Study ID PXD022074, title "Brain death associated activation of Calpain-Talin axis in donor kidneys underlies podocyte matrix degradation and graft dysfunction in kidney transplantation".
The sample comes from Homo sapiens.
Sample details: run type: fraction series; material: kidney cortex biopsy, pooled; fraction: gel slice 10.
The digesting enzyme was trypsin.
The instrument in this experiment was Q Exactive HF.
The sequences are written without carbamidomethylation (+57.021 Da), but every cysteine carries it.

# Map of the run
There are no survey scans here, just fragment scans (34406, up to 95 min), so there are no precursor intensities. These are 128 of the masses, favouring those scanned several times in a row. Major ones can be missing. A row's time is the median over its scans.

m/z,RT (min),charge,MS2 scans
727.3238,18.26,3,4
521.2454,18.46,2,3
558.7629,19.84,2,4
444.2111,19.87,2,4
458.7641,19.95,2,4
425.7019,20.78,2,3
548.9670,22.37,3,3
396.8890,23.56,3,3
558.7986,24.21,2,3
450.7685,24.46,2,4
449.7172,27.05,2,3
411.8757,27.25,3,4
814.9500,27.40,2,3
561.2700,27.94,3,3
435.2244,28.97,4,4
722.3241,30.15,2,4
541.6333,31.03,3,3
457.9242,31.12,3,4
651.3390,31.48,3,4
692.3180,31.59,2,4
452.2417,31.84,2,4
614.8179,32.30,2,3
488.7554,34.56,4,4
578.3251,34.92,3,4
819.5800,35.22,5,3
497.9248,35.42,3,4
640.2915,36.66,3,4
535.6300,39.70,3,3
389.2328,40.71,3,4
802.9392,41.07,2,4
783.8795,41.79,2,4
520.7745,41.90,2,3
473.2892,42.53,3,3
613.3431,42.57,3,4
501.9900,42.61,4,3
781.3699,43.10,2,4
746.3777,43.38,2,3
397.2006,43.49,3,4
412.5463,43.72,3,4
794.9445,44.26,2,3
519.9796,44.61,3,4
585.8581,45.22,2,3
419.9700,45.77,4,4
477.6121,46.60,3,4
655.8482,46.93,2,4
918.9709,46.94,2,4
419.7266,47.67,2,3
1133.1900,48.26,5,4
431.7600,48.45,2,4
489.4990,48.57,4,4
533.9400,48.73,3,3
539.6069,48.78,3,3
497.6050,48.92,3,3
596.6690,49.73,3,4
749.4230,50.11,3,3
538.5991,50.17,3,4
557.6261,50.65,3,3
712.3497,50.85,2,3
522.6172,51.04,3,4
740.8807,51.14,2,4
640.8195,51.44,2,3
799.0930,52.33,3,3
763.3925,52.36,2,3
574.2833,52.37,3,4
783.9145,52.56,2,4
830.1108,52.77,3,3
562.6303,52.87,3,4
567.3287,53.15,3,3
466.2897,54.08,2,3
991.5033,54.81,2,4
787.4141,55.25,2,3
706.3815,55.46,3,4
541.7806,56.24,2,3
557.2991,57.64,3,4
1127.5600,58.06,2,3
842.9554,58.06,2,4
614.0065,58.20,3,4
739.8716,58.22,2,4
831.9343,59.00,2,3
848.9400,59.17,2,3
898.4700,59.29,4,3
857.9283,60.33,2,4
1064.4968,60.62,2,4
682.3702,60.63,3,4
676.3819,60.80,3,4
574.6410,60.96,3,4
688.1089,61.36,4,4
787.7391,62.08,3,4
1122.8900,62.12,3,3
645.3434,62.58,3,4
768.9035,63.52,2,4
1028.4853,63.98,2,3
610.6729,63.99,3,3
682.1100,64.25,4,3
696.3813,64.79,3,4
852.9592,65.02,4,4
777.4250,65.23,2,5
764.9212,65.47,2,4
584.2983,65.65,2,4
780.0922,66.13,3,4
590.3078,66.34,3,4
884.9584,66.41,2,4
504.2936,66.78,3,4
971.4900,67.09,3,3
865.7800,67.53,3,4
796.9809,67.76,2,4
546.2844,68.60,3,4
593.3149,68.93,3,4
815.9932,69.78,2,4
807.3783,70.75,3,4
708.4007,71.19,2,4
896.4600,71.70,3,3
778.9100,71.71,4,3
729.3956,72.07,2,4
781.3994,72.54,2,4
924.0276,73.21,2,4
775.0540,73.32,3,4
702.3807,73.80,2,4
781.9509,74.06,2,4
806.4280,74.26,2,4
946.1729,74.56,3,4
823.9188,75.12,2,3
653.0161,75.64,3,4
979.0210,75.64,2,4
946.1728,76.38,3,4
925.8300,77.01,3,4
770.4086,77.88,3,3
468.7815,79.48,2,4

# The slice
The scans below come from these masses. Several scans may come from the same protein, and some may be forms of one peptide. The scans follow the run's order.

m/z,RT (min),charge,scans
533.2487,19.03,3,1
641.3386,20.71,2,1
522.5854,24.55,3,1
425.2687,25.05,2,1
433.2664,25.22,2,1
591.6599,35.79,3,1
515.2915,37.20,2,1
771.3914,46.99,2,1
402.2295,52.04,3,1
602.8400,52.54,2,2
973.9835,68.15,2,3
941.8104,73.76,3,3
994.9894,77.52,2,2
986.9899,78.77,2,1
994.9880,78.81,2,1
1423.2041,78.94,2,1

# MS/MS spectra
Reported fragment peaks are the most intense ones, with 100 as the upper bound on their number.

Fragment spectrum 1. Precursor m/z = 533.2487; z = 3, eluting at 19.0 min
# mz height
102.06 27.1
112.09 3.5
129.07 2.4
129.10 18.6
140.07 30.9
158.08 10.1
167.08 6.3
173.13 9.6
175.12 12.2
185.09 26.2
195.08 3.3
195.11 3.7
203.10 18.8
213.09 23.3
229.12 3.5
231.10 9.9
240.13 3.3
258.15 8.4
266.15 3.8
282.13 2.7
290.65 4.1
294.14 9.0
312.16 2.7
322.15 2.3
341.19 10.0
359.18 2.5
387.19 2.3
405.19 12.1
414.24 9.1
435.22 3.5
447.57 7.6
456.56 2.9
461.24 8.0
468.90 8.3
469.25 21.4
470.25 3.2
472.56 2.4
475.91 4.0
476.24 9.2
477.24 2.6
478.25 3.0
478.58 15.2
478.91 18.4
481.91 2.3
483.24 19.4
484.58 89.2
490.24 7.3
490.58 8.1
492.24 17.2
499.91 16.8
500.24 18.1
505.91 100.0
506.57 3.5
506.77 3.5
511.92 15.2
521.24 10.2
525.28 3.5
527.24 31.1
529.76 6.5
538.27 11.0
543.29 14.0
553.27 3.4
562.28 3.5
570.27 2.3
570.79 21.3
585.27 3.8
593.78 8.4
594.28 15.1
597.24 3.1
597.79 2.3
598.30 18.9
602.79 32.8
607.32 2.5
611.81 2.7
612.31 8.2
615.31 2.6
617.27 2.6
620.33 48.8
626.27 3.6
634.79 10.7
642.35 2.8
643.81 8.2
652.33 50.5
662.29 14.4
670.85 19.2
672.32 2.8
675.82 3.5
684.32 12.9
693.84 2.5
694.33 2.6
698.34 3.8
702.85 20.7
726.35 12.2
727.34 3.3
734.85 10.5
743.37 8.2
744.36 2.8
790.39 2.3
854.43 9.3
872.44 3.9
Assignments:
- 175.12: y1 +R
- 322.15: y2 +M(ox)
- 597.24: y4 +QM(ox)
- 570.27: y8^2+
- 634.79: y9^2+ +E
- 684.32: y10^2+ +V
- 734.85: y11^2+ +T
- 490.24: y11^3+
- 231.10: b2 +ET
- 615.31: b5 +VER
- 744.36: b6 +E
- 872.44: b7 +K
- 258.15: y2-64
- 405.19: y3-64
- 662.29: y5-64
- 538.27: y8-64^2+
- 602.79: y9-64^2+
- 626.27: y9-17^2+
- 652.33: y10-64^2+
- 675.82: y10-17^2+
- 702.85: y11-64^2+
- 213.09: b2-18
- 312.16: b3-18
- 726.35: b6-18
- 727.34: b6-17
- 854.43: b7-18
- 492.24: b8-18^2+
- 102.06: a1
- 203.10: a2
- 511.92: precursor-64^3+
- 527.24: precursor-18^3+
- 112.09: Imm-R-17
Rank 1: ETVEREKEQM(ox)M(ox)R - confident
Protein: Ezrin (EZR, P15311)

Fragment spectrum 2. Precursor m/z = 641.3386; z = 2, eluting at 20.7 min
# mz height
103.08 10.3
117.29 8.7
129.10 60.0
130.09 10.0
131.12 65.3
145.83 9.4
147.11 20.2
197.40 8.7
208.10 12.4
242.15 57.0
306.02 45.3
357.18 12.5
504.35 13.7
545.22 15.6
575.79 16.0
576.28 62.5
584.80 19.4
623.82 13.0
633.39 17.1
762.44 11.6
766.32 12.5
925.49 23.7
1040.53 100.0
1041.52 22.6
Assignments:
- 147.11: y1 +K
- 504.35: y4 +KTK
- 633.39: y5 +E
- 762.44: y6 +E
- 925.49: y7 +Y
- 1040.53: y8 +D
- 584.80: y9^2+ +Q
- 242.15: b2 +LQ
- 357.18: b3 +D
- 129.10: y1-18
- 130.09: y1-17
- 575.79: y9-18^2+
- 576.28: y9-17^2+
Rank 1: LQDYEEKTKK - confident
Protein: Ezrin (EZR, P15311)

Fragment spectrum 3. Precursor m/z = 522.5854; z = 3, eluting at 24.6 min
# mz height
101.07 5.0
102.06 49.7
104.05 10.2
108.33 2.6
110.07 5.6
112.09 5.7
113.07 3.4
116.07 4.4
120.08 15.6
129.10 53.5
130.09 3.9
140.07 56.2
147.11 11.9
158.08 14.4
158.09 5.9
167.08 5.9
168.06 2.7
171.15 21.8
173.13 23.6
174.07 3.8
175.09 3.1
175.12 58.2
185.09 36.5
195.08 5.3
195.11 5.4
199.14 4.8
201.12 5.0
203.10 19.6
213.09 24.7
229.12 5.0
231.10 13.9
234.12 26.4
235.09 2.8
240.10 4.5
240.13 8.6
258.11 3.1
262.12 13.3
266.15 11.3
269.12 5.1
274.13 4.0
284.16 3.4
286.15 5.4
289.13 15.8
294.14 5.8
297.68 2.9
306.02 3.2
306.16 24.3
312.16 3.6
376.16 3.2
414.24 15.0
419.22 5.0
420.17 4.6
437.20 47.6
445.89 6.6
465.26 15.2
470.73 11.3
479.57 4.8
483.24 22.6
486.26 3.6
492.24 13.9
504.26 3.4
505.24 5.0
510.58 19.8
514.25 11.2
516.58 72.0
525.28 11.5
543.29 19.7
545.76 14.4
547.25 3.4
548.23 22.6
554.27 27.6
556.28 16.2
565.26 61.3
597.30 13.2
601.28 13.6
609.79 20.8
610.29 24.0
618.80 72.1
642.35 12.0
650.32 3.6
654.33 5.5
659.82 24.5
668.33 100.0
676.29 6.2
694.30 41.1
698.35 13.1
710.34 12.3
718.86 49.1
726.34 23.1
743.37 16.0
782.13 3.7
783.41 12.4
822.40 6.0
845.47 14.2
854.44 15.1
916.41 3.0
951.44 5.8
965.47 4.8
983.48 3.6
Against scan 1, the neutral mass is about 31.99 Da lighter. The peaks in common include scan 1's b2 and y1. Moved by the same mass, divided by the ion's charge: that scan's y4 to 565.26, y8^2+ to 554.27, y9^2+ to 618.80, y10^2+ to 668.33, y11^2+ to 718.86.
Assignments:
- 175.12: y1 +R
- 306.16: y2 +M
- 437.20: y3 +M
- 565.26: y4 +Q
- 694.30: y5 +E
- 822.40: y6 +K
- 951.44: y7 +E
- 554.27: y8^2+ +R
- 618.80: y9^2+ +E
- 668.33: y10^2+ +V
- 445.89: y10^3+
- 718.86: y11^2+ +T
- 479.57: y11^3+
- 231.10: b2 +ET
- 158.09: y1-17
- 289.13: y2-17
- 420.17: y3-17
- 547.25: y4-18
- 548.23: y4-17
- 676.29: y5-18
- 545.76: y8-17^2+
- 609.79: y9-18^2+
- 610.29: y9-17^2+
- 659.82: y10-17^2+
- 710.34: y11-17^2+
- 213.09: b2-18
- 312.16: b3-18
- 597.30: b5-18
- 726.34: b6-18
- 854.44: b7-18
- 983.48: b8-18
- 492.24: b8-18^2+
- 102.06: a1
- 203.10: a2
- 516.58: precursor-18^3+
- 173.13: internal TV-28
- 201.12: internal TV
- 229.12: internal VE
- 258.11: internal EQ
- 286.15: internal ER
- 414.24: internal REK
- 486.26: internal TVER
- 543.29: internal EREK
- 101.07: Imm-Q
- 104.05: Imm-M
- 112.09: Imm-R-17
Rank 1: ETVEREKEQMMR - confident
Protein: Ezrin (EZR, P15311)

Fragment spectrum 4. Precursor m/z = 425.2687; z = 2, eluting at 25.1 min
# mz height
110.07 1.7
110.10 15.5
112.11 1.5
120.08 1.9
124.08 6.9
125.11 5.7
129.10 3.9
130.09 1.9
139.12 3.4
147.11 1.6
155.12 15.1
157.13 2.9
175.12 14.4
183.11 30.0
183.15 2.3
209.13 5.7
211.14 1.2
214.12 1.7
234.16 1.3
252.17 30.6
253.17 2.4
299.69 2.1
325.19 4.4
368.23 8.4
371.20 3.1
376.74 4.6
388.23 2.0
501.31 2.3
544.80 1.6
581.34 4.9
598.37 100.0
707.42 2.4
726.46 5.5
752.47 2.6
Assignments:
- 175.12: y1 +R
- 388.23: y3 +NV
- 501.31: y4 +I
- 598.37: y5 +P
- 299.69: y5^2+
- 726.46: y6 +K
- 124.08: b1 +(+26)-P
- 252.17: b2 +K
- 371.20: y3-17
- 581.34: y5-17
- 234.16: b2-18
- 183.15: internal PI-28
- 211.14: internal PI
- 214.12: internal NV
- 325.19: internal PIN
Rank 1: (+26)-PKPINVR - leaning
Protein: Ezrin (EZR, P15311) (or a close relative), if the peptide is right

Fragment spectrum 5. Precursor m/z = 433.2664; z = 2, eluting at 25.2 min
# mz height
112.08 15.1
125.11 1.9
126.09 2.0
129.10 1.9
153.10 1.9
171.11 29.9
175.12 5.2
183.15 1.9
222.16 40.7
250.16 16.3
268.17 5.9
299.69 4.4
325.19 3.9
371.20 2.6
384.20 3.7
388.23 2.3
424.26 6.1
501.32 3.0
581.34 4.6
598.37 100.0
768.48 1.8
Assignments:
- 175.12: y1 +R
- 388.23: y3 +NV
- 501.32: y4 +I
- 598.37: y5 +P
- 299.69: y5^2+
- 268.17: b2 +(ac)-PK
- 371.20: y3-17
- 581.34: y5-17
- 250.16: b2-18
- 112.08: a1
- 424.26: precursor-18^2+
- 325.19: internal PIN
Rank 1: (ac)-PKPINVR - fairly confident
Protein: Ezrin (EZR, P15311) (or a close relative)

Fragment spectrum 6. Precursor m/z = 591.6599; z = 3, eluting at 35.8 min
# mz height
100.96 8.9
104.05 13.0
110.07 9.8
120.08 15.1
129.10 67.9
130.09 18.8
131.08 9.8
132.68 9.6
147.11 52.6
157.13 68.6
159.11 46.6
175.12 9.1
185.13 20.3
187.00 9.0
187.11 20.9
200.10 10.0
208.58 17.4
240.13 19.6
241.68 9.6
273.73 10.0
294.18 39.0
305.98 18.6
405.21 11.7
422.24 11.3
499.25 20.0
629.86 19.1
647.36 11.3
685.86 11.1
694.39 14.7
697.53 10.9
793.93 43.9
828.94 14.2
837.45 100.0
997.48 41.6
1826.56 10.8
Assignments:
- 147.11: y1 +K
- 294.18: y2 +F
- 422.24: y3 +Q
- 629.86: y10^2+
- 694.39: y11^2+ +E
- 793.93: y13^2+ +AQ
- 837.45: y14^2+ +S
- 187.11: b2 +VS
- 129.10: y1-18
- 130.09: y1-17
- 405.21: y3-17
- 685.86: y11-17^2+
- 828.94: y14-17^2+
- 240.13: b3-18
- 159.11: a2
- 200.10: internal AQ
- 120.08: Imm-F
Rank 1: VSAQEVRKENPLQFK - confident
Protein: Ezrin (EZR, P15311)

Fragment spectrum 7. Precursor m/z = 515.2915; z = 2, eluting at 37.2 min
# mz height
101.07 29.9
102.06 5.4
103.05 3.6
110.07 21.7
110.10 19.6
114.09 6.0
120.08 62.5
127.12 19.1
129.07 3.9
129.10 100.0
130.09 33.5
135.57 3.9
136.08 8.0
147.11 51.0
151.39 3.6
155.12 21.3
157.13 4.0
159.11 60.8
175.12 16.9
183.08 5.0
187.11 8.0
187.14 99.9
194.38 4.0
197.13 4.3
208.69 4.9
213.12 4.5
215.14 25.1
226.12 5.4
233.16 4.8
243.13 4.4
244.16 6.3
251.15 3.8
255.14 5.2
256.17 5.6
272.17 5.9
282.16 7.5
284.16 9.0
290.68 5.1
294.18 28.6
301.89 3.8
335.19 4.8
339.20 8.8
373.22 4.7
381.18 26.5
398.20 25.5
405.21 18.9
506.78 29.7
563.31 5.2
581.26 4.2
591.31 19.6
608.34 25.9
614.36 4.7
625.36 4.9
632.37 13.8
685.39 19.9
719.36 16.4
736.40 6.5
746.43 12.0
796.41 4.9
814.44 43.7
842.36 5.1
Assignments:
- 147.11: y1 +K
- 294.18: y2 +F
- 632.37: y5 +PLQ
- 746.43: y6 +N
- 155.12: b1 +(+26)-K
- 284.16: b2 +E
- 398.20: b3 +N
- 608.34: b5 +PL
- 736.40: b6 +Q
- 129.10: y1-18
- 130.09: y1-17
- 405.21: y3-17
- 381.18: b3-17
- 591.31: b5-17
- 719.36: b6-17
- 127.12: a1
- 256.17: a2
- 506.78: precursor-17^2+
- 339.20: internal PLQ
- 101.07: Imm-Q
- 102.06: Imm-E
- 120.08: Imm-F
Rank 1: (+26)-KENPLQFK - fairly confident
Protein: Ezrin (EZR, P15311) (or a close relative)

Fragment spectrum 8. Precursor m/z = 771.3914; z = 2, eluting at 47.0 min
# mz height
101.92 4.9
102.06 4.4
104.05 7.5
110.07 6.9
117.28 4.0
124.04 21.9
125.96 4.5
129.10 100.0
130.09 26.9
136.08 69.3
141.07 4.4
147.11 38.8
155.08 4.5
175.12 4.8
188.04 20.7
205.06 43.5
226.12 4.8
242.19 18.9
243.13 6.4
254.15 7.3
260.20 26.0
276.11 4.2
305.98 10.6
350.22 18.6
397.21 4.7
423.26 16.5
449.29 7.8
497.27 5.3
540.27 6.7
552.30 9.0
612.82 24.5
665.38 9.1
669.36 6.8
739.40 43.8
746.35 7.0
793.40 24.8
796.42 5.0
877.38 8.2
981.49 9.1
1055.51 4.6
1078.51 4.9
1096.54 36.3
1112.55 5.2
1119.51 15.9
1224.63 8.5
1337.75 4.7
Assignments:
- 147.11: y1 +K
- 260.20: y2 +L
- 423.26: y3 +Y
- 552.30: y4 +E
- 665.38: y5 +L
- 796.42: y6 +M
- 981.49: y8 +NA
- 1096.54: y9 +D
- 1224.63: y10 +K
- 612.82: y10^2+
- 669.36: y11^2+ +L
- 205.06: b2 +GM(ox)
- 746.35: b7
- 877.38: b8 +M
- 1119.51: b10 +LE
- 129.10: y1-18
- 130.09: y1-17
- 242.19: y2-18
- 1078.51: y9-18
- 141.07: b2-64
- 254.15: b3-64
- 497.27: b5-64
- 243.13: internal LE
- 102.06: Imm-E
- 104.05: Imm-M
- 136.08: Imm-Y
Rank 1: GM(ox)LKDNAMLEYLK - confident
Protein: Ezrin (EZR, P15311)

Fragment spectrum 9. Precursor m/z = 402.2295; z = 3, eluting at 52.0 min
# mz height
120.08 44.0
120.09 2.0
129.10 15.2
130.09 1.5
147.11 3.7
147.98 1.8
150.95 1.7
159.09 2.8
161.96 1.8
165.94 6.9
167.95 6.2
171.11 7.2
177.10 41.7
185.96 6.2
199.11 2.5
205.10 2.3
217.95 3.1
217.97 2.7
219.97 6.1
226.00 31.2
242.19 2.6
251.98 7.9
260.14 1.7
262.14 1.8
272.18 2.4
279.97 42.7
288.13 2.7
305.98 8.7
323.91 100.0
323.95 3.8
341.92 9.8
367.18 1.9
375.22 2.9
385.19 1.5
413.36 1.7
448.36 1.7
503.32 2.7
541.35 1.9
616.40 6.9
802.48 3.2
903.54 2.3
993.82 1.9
Assignments:
- 147.11: y1 +K
- 262.14: y2 +D
- 375.22: y3 +L
- 503.32: y4 +K
- 616.40: y5 +L
- 802.48: y6 +W
- 903.54: y7 +T
- 205.10: b2 +GF
- 129.10: y1-18
- 130.09: y1-17
- 385.19: b4-18
- 177.10: a2
- 541.35: internal WLKL
- 120.08: Imm-F
- 159.09: Imm-W
Rank 1: GFPTWLKLDK - confident
Protein: Ezrin (EZR, P15311)

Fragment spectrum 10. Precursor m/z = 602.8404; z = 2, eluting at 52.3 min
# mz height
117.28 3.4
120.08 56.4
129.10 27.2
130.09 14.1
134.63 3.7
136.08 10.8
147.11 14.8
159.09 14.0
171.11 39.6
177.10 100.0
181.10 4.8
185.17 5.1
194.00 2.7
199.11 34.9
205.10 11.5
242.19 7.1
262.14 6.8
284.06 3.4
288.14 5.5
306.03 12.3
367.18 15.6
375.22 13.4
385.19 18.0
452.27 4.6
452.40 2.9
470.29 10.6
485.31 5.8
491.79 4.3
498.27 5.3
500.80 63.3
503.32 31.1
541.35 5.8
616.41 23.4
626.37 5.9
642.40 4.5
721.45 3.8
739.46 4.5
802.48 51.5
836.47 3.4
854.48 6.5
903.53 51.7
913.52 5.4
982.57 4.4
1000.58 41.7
Same neutral mass as scan 9, at another charge and at about the same time. The peaks in common include scan 9's b2, y1, y2, y3, y4, y5, y6 and y7.
Assignments:
- 147.11: y1 +K
- 262.14: y2 +D
- 375.22: y3 +L
- 503.32: y4 +K
- 616.41: y5 +L
- 802.48: y6 +W
- 903.53: y7 +T
- 452.27: y7^2+
- 1000.58: y8 +P
- 500.80: y8^2+
- 205.10: b2 +GF
- 129.10: y1-18
- 130.09: y1-17
- 485.31: y4-18
- 982.57: y8-18
- 491.79: y8-18^2+
- 385.19: b4-18
- 177.10: a2
- 171.11: internal PT-28
- 181.10: internal PT-18
- 199.11: internal PT
- 242.19: internal LK
- 288.14: internal TW
- 498.27: internal PTWL
- 541.35: internal WLKL
- 626.37: internal PTWLK
- 120.08: Imm-F
- 159.09: Imm-W
Rank 1: GFPTWLKLDK - confident
Protein: Ezrin (EZR, P15311)

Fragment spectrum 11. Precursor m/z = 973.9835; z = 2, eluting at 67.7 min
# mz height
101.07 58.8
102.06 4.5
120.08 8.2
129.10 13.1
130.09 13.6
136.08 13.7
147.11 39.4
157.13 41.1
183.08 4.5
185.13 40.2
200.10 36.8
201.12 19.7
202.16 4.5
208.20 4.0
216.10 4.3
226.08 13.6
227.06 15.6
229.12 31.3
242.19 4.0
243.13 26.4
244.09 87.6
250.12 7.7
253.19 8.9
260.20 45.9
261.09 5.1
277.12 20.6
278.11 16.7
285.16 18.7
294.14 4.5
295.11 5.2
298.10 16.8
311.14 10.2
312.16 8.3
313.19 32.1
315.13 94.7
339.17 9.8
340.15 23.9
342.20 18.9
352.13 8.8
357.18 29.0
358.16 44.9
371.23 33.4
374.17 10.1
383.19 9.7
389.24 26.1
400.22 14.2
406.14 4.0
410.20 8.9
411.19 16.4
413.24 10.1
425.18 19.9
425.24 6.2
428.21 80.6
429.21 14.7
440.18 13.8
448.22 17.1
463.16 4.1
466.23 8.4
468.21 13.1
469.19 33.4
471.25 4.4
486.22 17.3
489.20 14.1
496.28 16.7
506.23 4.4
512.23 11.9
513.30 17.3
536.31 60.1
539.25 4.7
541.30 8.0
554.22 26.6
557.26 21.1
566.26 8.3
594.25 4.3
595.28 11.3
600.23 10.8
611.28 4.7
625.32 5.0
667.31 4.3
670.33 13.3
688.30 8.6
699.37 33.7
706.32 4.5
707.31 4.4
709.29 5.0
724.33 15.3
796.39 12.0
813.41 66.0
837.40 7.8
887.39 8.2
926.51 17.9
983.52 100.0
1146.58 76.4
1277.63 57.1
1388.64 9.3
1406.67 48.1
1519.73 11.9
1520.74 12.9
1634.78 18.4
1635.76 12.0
Assignments:
- 147.11: y1 +K
- 260.20: y2 +I
- 389.24: y3 +E
- 536.31: y4 +F
- 699.37: y5 +Y
- 813.41: y6 +N
- 983.52: y8 +GI
- 1146.58: y9 +Y
- 1277.63: y10 +M
- 1406.67: y11 +E
- 1634.78: y13 +DL
- 185.13: b2 +IA
- 313.19: b3 +Q
- 428.21: b4 +D
- 541.30: b5 +L
- 129.10: y1-18
- 130.09: y1-17
- 242.19: y2-18
- 371.23: y3-18
- 796.39: y6-17
- 410.20: b4-18
- 411.19: b4-17
- 157.13: a2
- 400.22: a4
- 513.30: a5
- 200.10: internal AQ
- 201.12: internal DL-28
- 216.10: internal QD-28
- 229.12: internal DL
- 243.13: internal LE
- 244.09: internal QD
- 250.12: internal NY-28
- 261.09: internal EM
- 277.12: internal FE
- 278.11: internal NY
- 285.16: internal GIN
- 295.11: internal MY
- 311.14: internal YF
- 315.13: internal AQD
- 340.15: internal DLE-18
- 352.13: internal MYG
- 357.18: internal QDL
- 358.16: internal DLE
- 374.17: internal LEM
- 425.18: internal NYF
- 440.18: internal YFE
- 448.22: internal YGIN
- 486.22: internal QDLE
- 489.20: internal DLEM
- 554.22: internal NYFE
- 101.07: Imm-Q
- 102.06: Imm-E
- 120.08: Imm-F
- 136.08: Imm-Y
Rank 1: IAQDLEMYGINYFEIK - confident
Protein: Ezrin (EZR, P15311)

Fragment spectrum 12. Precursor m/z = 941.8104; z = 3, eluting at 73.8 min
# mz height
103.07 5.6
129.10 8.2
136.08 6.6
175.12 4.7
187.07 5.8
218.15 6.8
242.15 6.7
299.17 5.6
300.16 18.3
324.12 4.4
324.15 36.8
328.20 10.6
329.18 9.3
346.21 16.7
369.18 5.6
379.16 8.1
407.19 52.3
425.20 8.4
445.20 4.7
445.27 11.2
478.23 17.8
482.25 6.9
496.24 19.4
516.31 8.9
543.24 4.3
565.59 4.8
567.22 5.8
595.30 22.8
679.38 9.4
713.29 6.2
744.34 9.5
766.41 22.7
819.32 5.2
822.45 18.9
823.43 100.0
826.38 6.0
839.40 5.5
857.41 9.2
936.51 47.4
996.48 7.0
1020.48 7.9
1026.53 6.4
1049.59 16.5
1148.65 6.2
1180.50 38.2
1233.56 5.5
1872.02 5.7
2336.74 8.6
Assignments:
- 218.15: y2 +AK
- 346.21: y3 +Q
- 445.27: y4 +V
- 516.31: y5 +A
- 679.38: y6 +Y
- 766.41: y7 +S
- 823.43: y8 +G
- 936.51: y9 +L
- 1049.59: y10 +L
- 1148.65: y11 +V
- 822.45: y16^2+
- 187.07: b2 +EG
- 300.16: b3 +I
- 744.34: b7
- 857.41: b8 +I
- 1020.48: b9 +Y
- 1180.50: b10 +C
- 129.10: y1-18
- 328.20: y3-18
- 329.18: y3-17
- 482.25: b5-18
- 839.40: b8-18
- 299.17: internal AVQ
- 324.15: internal PPE
- 379.16: internal GSYA
- 425.20: internal PPET
- 496.24: internal PPETA
- 595.30: internal PPETAV
- 136.08: Imm-Y
Rank 1: EGILSDEIYCPPETAVLLGSYAVQAK - confident
Protein: Ezrin (EZR, P15311)

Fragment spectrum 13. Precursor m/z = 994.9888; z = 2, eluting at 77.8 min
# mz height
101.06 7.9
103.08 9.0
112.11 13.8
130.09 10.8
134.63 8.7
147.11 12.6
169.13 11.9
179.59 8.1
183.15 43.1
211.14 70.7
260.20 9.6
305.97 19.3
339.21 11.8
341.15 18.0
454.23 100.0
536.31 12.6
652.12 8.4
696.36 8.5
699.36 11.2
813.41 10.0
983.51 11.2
Compared with scan 11, the neutral mass is about 42.01 Da heavier. Shared peaks include scan 11's y1, y2, y4, y5, y6 and y8.
Assignments:
- 147.11: y1 +K
- 260.20: y2 +I
- 536.31: y4 +FE
- 699.36: y5 +Y
- 813.41: y6 +N
- 983.51: y8 +GI
- 211.14: b2 +(+26)-IA
- 339.21: b3 +Q
- 454.23: b4 +D
- 696.36: b6 +LE
- 130.09: y1-17
- 112.11: a1
- 183.15: a2
Rank 1: (+26)-IAQDLEM(ox)YGINYFEIK - fairly confident
Protein: Ezrin (EZR, P15311)

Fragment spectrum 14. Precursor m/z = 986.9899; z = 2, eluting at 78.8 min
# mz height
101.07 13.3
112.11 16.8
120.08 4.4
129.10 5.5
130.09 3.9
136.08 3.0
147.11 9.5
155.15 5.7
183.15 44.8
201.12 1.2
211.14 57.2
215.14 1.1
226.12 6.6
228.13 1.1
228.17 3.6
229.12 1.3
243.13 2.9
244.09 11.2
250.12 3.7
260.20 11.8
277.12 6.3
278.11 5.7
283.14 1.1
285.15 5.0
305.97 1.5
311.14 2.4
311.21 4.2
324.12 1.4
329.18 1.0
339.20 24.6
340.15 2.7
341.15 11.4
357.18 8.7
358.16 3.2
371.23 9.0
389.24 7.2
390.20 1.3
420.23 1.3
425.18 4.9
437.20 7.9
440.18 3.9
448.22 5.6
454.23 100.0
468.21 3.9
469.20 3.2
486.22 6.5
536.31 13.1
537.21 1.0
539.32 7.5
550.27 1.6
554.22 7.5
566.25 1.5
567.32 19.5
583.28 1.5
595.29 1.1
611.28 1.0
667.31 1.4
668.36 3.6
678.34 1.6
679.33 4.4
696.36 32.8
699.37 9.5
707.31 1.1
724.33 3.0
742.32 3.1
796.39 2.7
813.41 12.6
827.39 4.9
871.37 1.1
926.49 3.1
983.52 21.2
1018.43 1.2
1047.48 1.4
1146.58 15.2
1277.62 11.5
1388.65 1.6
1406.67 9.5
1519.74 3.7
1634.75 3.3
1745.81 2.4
Relative to scan 13, the neutral mass is about 16.00 Da lighter. Recurring here: scan 13's b4, b6, y1, y2, y4, y5, y6 and y8.
Assignments:
- 147.11: y1 +K
- 260.20: y2 +I
- 389.24: y3 +E
- 536.31: y4 +F
- 699.37: y5 +Y
- 813.41: y6 +N
- 926.49: y7 +I
- 983.52: y8 +G
- 1146.58: y9 +Y
- 1277.62: y10 +M
- 1406.67: y11 +E
- 1519.74: y12 +L
- 1634.75: y13 +D
- 211.14: b2 +(+26)-IA
- 339.20: b3 +Q
- 454.23: b4 +D
- 567.32: b5 +L
- 696.36: b6 +E
- 827.39: b7 +M
- 1047.48: b9 +YG
- 129.10: y1-18
- 130.09: y1-17
- 371.23: y3-18
- 796.39: y6-17
- 1388.65: y11-18
- 1745.81: y14-17
- 437.20: b4-17
- 678.34: b6-18
- 679.33: b6-17
- 112.11: a1
- 183.15: a2
- 311.21: a3
- 539.32: a5
- 668.36: a6
- 201.12: internal DL-28
- 215.14: internal LE-28
- 228.13: internal IN
- 229.12: internal DL
- 243.13: internal LE
- 244.09: internal QD
- 250.12: internal NY-28
- 277.12: internal FE
- 278.11: internal NY
- 283.14: internal YF-28
- 285.15: internal GIN
- 311.14: internal YF
- 340.15: internal DLE-18
- 357.18: internal QDL
- 358.16: internal DLE
- 390.20: internal FEI
- 425.18: internal NYF
- 440.18: internal YFE
- 448.22: internal YGIN
- 486.22: internal QDLE
- 554.22: internal NYFE
- 101.07: Imm-Q
- 120.08: Imm-F
- 136.08: Imm-Y
Rank 1: (+26)-IAQDLEMYGINYFEIK - fairly confident
Protein: Ezrin (EZR, P15311)

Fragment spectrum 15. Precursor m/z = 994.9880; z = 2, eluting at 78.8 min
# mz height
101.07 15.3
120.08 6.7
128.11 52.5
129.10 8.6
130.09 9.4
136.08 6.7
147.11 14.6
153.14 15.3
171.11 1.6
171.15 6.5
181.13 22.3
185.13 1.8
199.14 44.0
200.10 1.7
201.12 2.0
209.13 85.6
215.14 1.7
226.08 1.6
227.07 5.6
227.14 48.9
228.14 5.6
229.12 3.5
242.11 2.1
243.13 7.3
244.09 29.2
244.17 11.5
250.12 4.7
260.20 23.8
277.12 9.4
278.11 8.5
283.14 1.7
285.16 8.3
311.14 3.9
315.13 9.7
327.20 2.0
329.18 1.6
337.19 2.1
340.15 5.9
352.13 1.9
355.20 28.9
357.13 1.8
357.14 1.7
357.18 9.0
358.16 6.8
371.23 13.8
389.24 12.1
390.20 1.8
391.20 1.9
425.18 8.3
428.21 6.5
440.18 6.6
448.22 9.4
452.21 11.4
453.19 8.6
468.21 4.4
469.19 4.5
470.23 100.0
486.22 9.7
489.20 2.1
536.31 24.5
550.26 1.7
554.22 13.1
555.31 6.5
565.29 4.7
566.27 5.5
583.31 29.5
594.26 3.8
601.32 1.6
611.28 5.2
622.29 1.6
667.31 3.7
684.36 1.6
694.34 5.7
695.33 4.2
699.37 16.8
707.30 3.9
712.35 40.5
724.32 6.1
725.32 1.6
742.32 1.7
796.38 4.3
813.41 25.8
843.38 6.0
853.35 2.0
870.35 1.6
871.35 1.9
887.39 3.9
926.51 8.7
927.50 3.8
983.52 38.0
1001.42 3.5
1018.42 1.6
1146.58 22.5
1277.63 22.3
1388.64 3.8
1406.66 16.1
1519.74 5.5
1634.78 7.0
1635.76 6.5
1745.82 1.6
Relative to scan 11, this peptide measures about 42.01 Da heavier. Recurring here: scan 11's y4, y5, y6, y8, y9, y10, y11 and y13. Shifted by that mass: scan 11's b2 to 227.14, b3 to 355.20, b4 to 470.23, b5 to 583.31.
Assignments:
- 147.11: y1 +K
- 260.20: y2 +I
- 389.24: y3 +E
- 536.31: y4 +F
- 699.37: y5 +Y
- 813.41: y6 +N
- 926.51: y7 +I
- 983.52: y8 +G
- 1146.58: y9 +Y
- 1277.63: y10 +M
- 1406.66: y11 +E
- 1519.74: y12 +L
- 1634.78: y13 +D
- 227.14: b2 +(ac)-IA
- 355.20: b3 +Q
- 470.23: b4 +D
- 583.31: b5 +L
- 712.35: b6 +E
- 843.38: b7 +M
- 129.10: y1-18
- 130.09: y1-17
- 371.23: y3-18
- 1745.82: y14-17
- 209.13: b2-18
- 337.19: b3-18
- 452.21: b4-18
- 453.19: b4-17
- 565.29: b5-18
- 694.34: b6-18
- 695.33: b6-17
- 128.11: a1
- 199.14: a2
- 327.20: a3
- 555.31: a5
- 684.36: a6
- 171.11: internal GI
- 200.10: internal AQ
- 201.12: internal DL-28
- 215.14: internal LE-28
- 229.12: internal DL
- 243.13: internal LE
- 244.09: internal QD
- 250.12: internal NY-28
- 277.12: internal FE
- 278.11: internal NY
- 283.14: internal YF-28
- 285.16: internal GIN
- 311.14: internal YF
- 315.13: internal AQD
- 340.15: internal DLE-18
- 352.13: internal MYG
- 357.18: internal QDL
- 358.16: internal DLE
- 391.20: internal INY
- 425.18: internal NYF
- 428.21: internal AQDL
- 448.22: internal YGIN
- 486.22: internal QDLE
- 489.20: internal DLEM
- 554.22: internal NYFE
- 101.07: Imm-Q
- 120.08: Imm-F
- 136.08: Imm-Y
Rank 1: (ac)-IAQDLEMYGINYFEIK - leaning
Protein: Ezrin (EZR, P15311), if the peptide is right

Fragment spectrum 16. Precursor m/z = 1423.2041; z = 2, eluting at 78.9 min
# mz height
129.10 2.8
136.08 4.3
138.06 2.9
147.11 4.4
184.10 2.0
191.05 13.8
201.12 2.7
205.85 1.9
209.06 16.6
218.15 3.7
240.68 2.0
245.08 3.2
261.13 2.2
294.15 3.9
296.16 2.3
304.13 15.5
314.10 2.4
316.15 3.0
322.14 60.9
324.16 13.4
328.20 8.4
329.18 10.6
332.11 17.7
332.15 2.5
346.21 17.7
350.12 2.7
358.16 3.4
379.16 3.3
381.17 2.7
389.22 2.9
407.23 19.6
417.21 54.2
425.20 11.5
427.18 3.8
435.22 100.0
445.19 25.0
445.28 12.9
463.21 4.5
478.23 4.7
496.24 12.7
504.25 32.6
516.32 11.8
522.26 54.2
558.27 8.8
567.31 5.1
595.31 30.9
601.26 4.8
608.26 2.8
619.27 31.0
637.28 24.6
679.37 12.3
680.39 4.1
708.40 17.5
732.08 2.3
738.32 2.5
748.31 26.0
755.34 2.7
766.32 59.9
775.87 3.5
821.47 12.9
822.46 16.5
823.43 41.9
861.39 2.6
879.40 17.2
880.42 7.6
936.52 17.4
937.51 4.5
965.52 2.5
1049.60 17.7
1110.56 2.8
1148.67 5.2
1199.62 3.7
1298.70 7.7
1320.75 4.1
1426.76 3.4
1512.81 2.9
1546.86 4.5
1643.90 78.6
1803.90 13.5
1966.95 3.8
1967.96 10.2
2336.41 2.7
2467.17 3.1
Compared with scan 12, this peptide measures about 21.98 Da heavier. The peaks in common include that scan's y4, y5, y6, y8, y9, y10, y11 and y16^2+. Shifted by that mass: scan 12's b2 to 209.06, b3 to 322.14, b7 to 766.32, b8 to 879.40.
Assignments:
- 147.11: y1 +K
- 218.15: y2 +A
- 346.21: y3 +Q
- 445.28: y4 +V
- 516.32: y5 +A
- 679.37: y6 +Y
- 823.43: y8 +GS
- 936.52: y9 +L
- 1049.60: y10 +L
- 1148.67: y11 +V
- 1320.75: y13 +TA
- 1546.86: y15 +PE
- 1643.90: y16 +P
- 822.46: y16^2+
- 1803.90: y17 +C
- 209.06: b2 +E(na)G
- 322.14: b3 +I
- 435.22: b4 +L
- 522.26: b5 +S
- 637.28: b6 +D
- 766.32: b7 +E
- 879.40: b8 +I
- 129.10: y1-18
- 201.12: y2-17
- 328.20: y3-18
- 329.18: y3-17
- 191.05: b2-18
- 304.13: b3-18
- 417.21: b4-18
- 504.25: b5-18
- 619.27: b6-18
- 748.31: b7-18
- 861.39: b8-18
- 294.15: a3
- 245.08: internal DE
- 314.10: internal SDE-18
- 316.15: internal LSD
- 324.16: internal PPE
- 332.11: internal SDE
- 358.16: internal DEI
- 379.16: internal GSYA
- 425.20: internal PPET
- 445.19: internal LSDE
- 496.24: internal PPETA
- 595.31: internal PPETAV
- 136.08: Imm-Y
Rank 1: EGILSDEIYCPPETAVLLGSYAVQAK plus a sodium ion in place of a proton (+21.982 Da), site not determined - fairly confident
Protein: Ezrin (EZR, P15311)

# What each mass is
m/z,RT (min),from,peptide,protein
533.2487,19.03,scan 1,ETVEREKEQM(ox)M(ox)R,EZR
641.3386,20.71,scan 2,LQDYEEKTKK,EZR
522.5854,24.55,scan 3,ETVEREKEQMMR,EZR
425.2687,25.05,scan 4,(+26)-PKPINVR (uncertain),"EZR (or a close relative), if the peptide is right"
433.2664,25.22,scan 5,(ac)-PKPINVR,EZR (or a close relative)
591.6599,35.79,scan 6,VSAQEVRKENPLQFK,EZR
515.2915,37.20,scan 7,(+26)-KENPLQFK,EZR (or a close relative)
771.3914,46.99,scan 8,GM(ox)LKDNAMLEYLK,EZR
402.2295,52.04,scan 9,GFPTWLKLDK,EZR
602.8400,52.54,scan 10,GFPTWLKLDK,EZR
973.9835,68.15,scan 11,IAQDLEMYGINYFEIK,EZR
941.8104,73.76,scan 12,EGILSDEIYCPPETAVLLGSYAVQAK,EZR
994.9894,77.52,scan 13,(+26)-IAQDLEM(ox)YGINYFEIK,EZR
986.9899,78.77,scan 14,(+26)-IAQDLEMYGINYFEIK,EZR
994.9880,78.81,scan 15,(ac)-IAQDLEMYGINYFEIK (uncertain),"EZR, if the peptide is right"
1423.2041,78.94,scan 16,EGILSDEIYCPPETAVLLGSYAVQAK with a sodium ion in place of a proton (+21.982 Da) (unlocalised),EZR

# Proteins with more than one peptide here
- Scans 1, 2, 3, 5, 6, 7, 8, 9, 10, 11, 12, 13, 14 and 16: 9 peptides of Ezrin (EZR, P15311). These scans cover residues 2-8, 54-63, 65-79, 108-133, 181-209, 331-342 and 351-360 of its 586 residues. 2 of the peptides could also come from a close relative. Scans 4 and 15 may belong here too.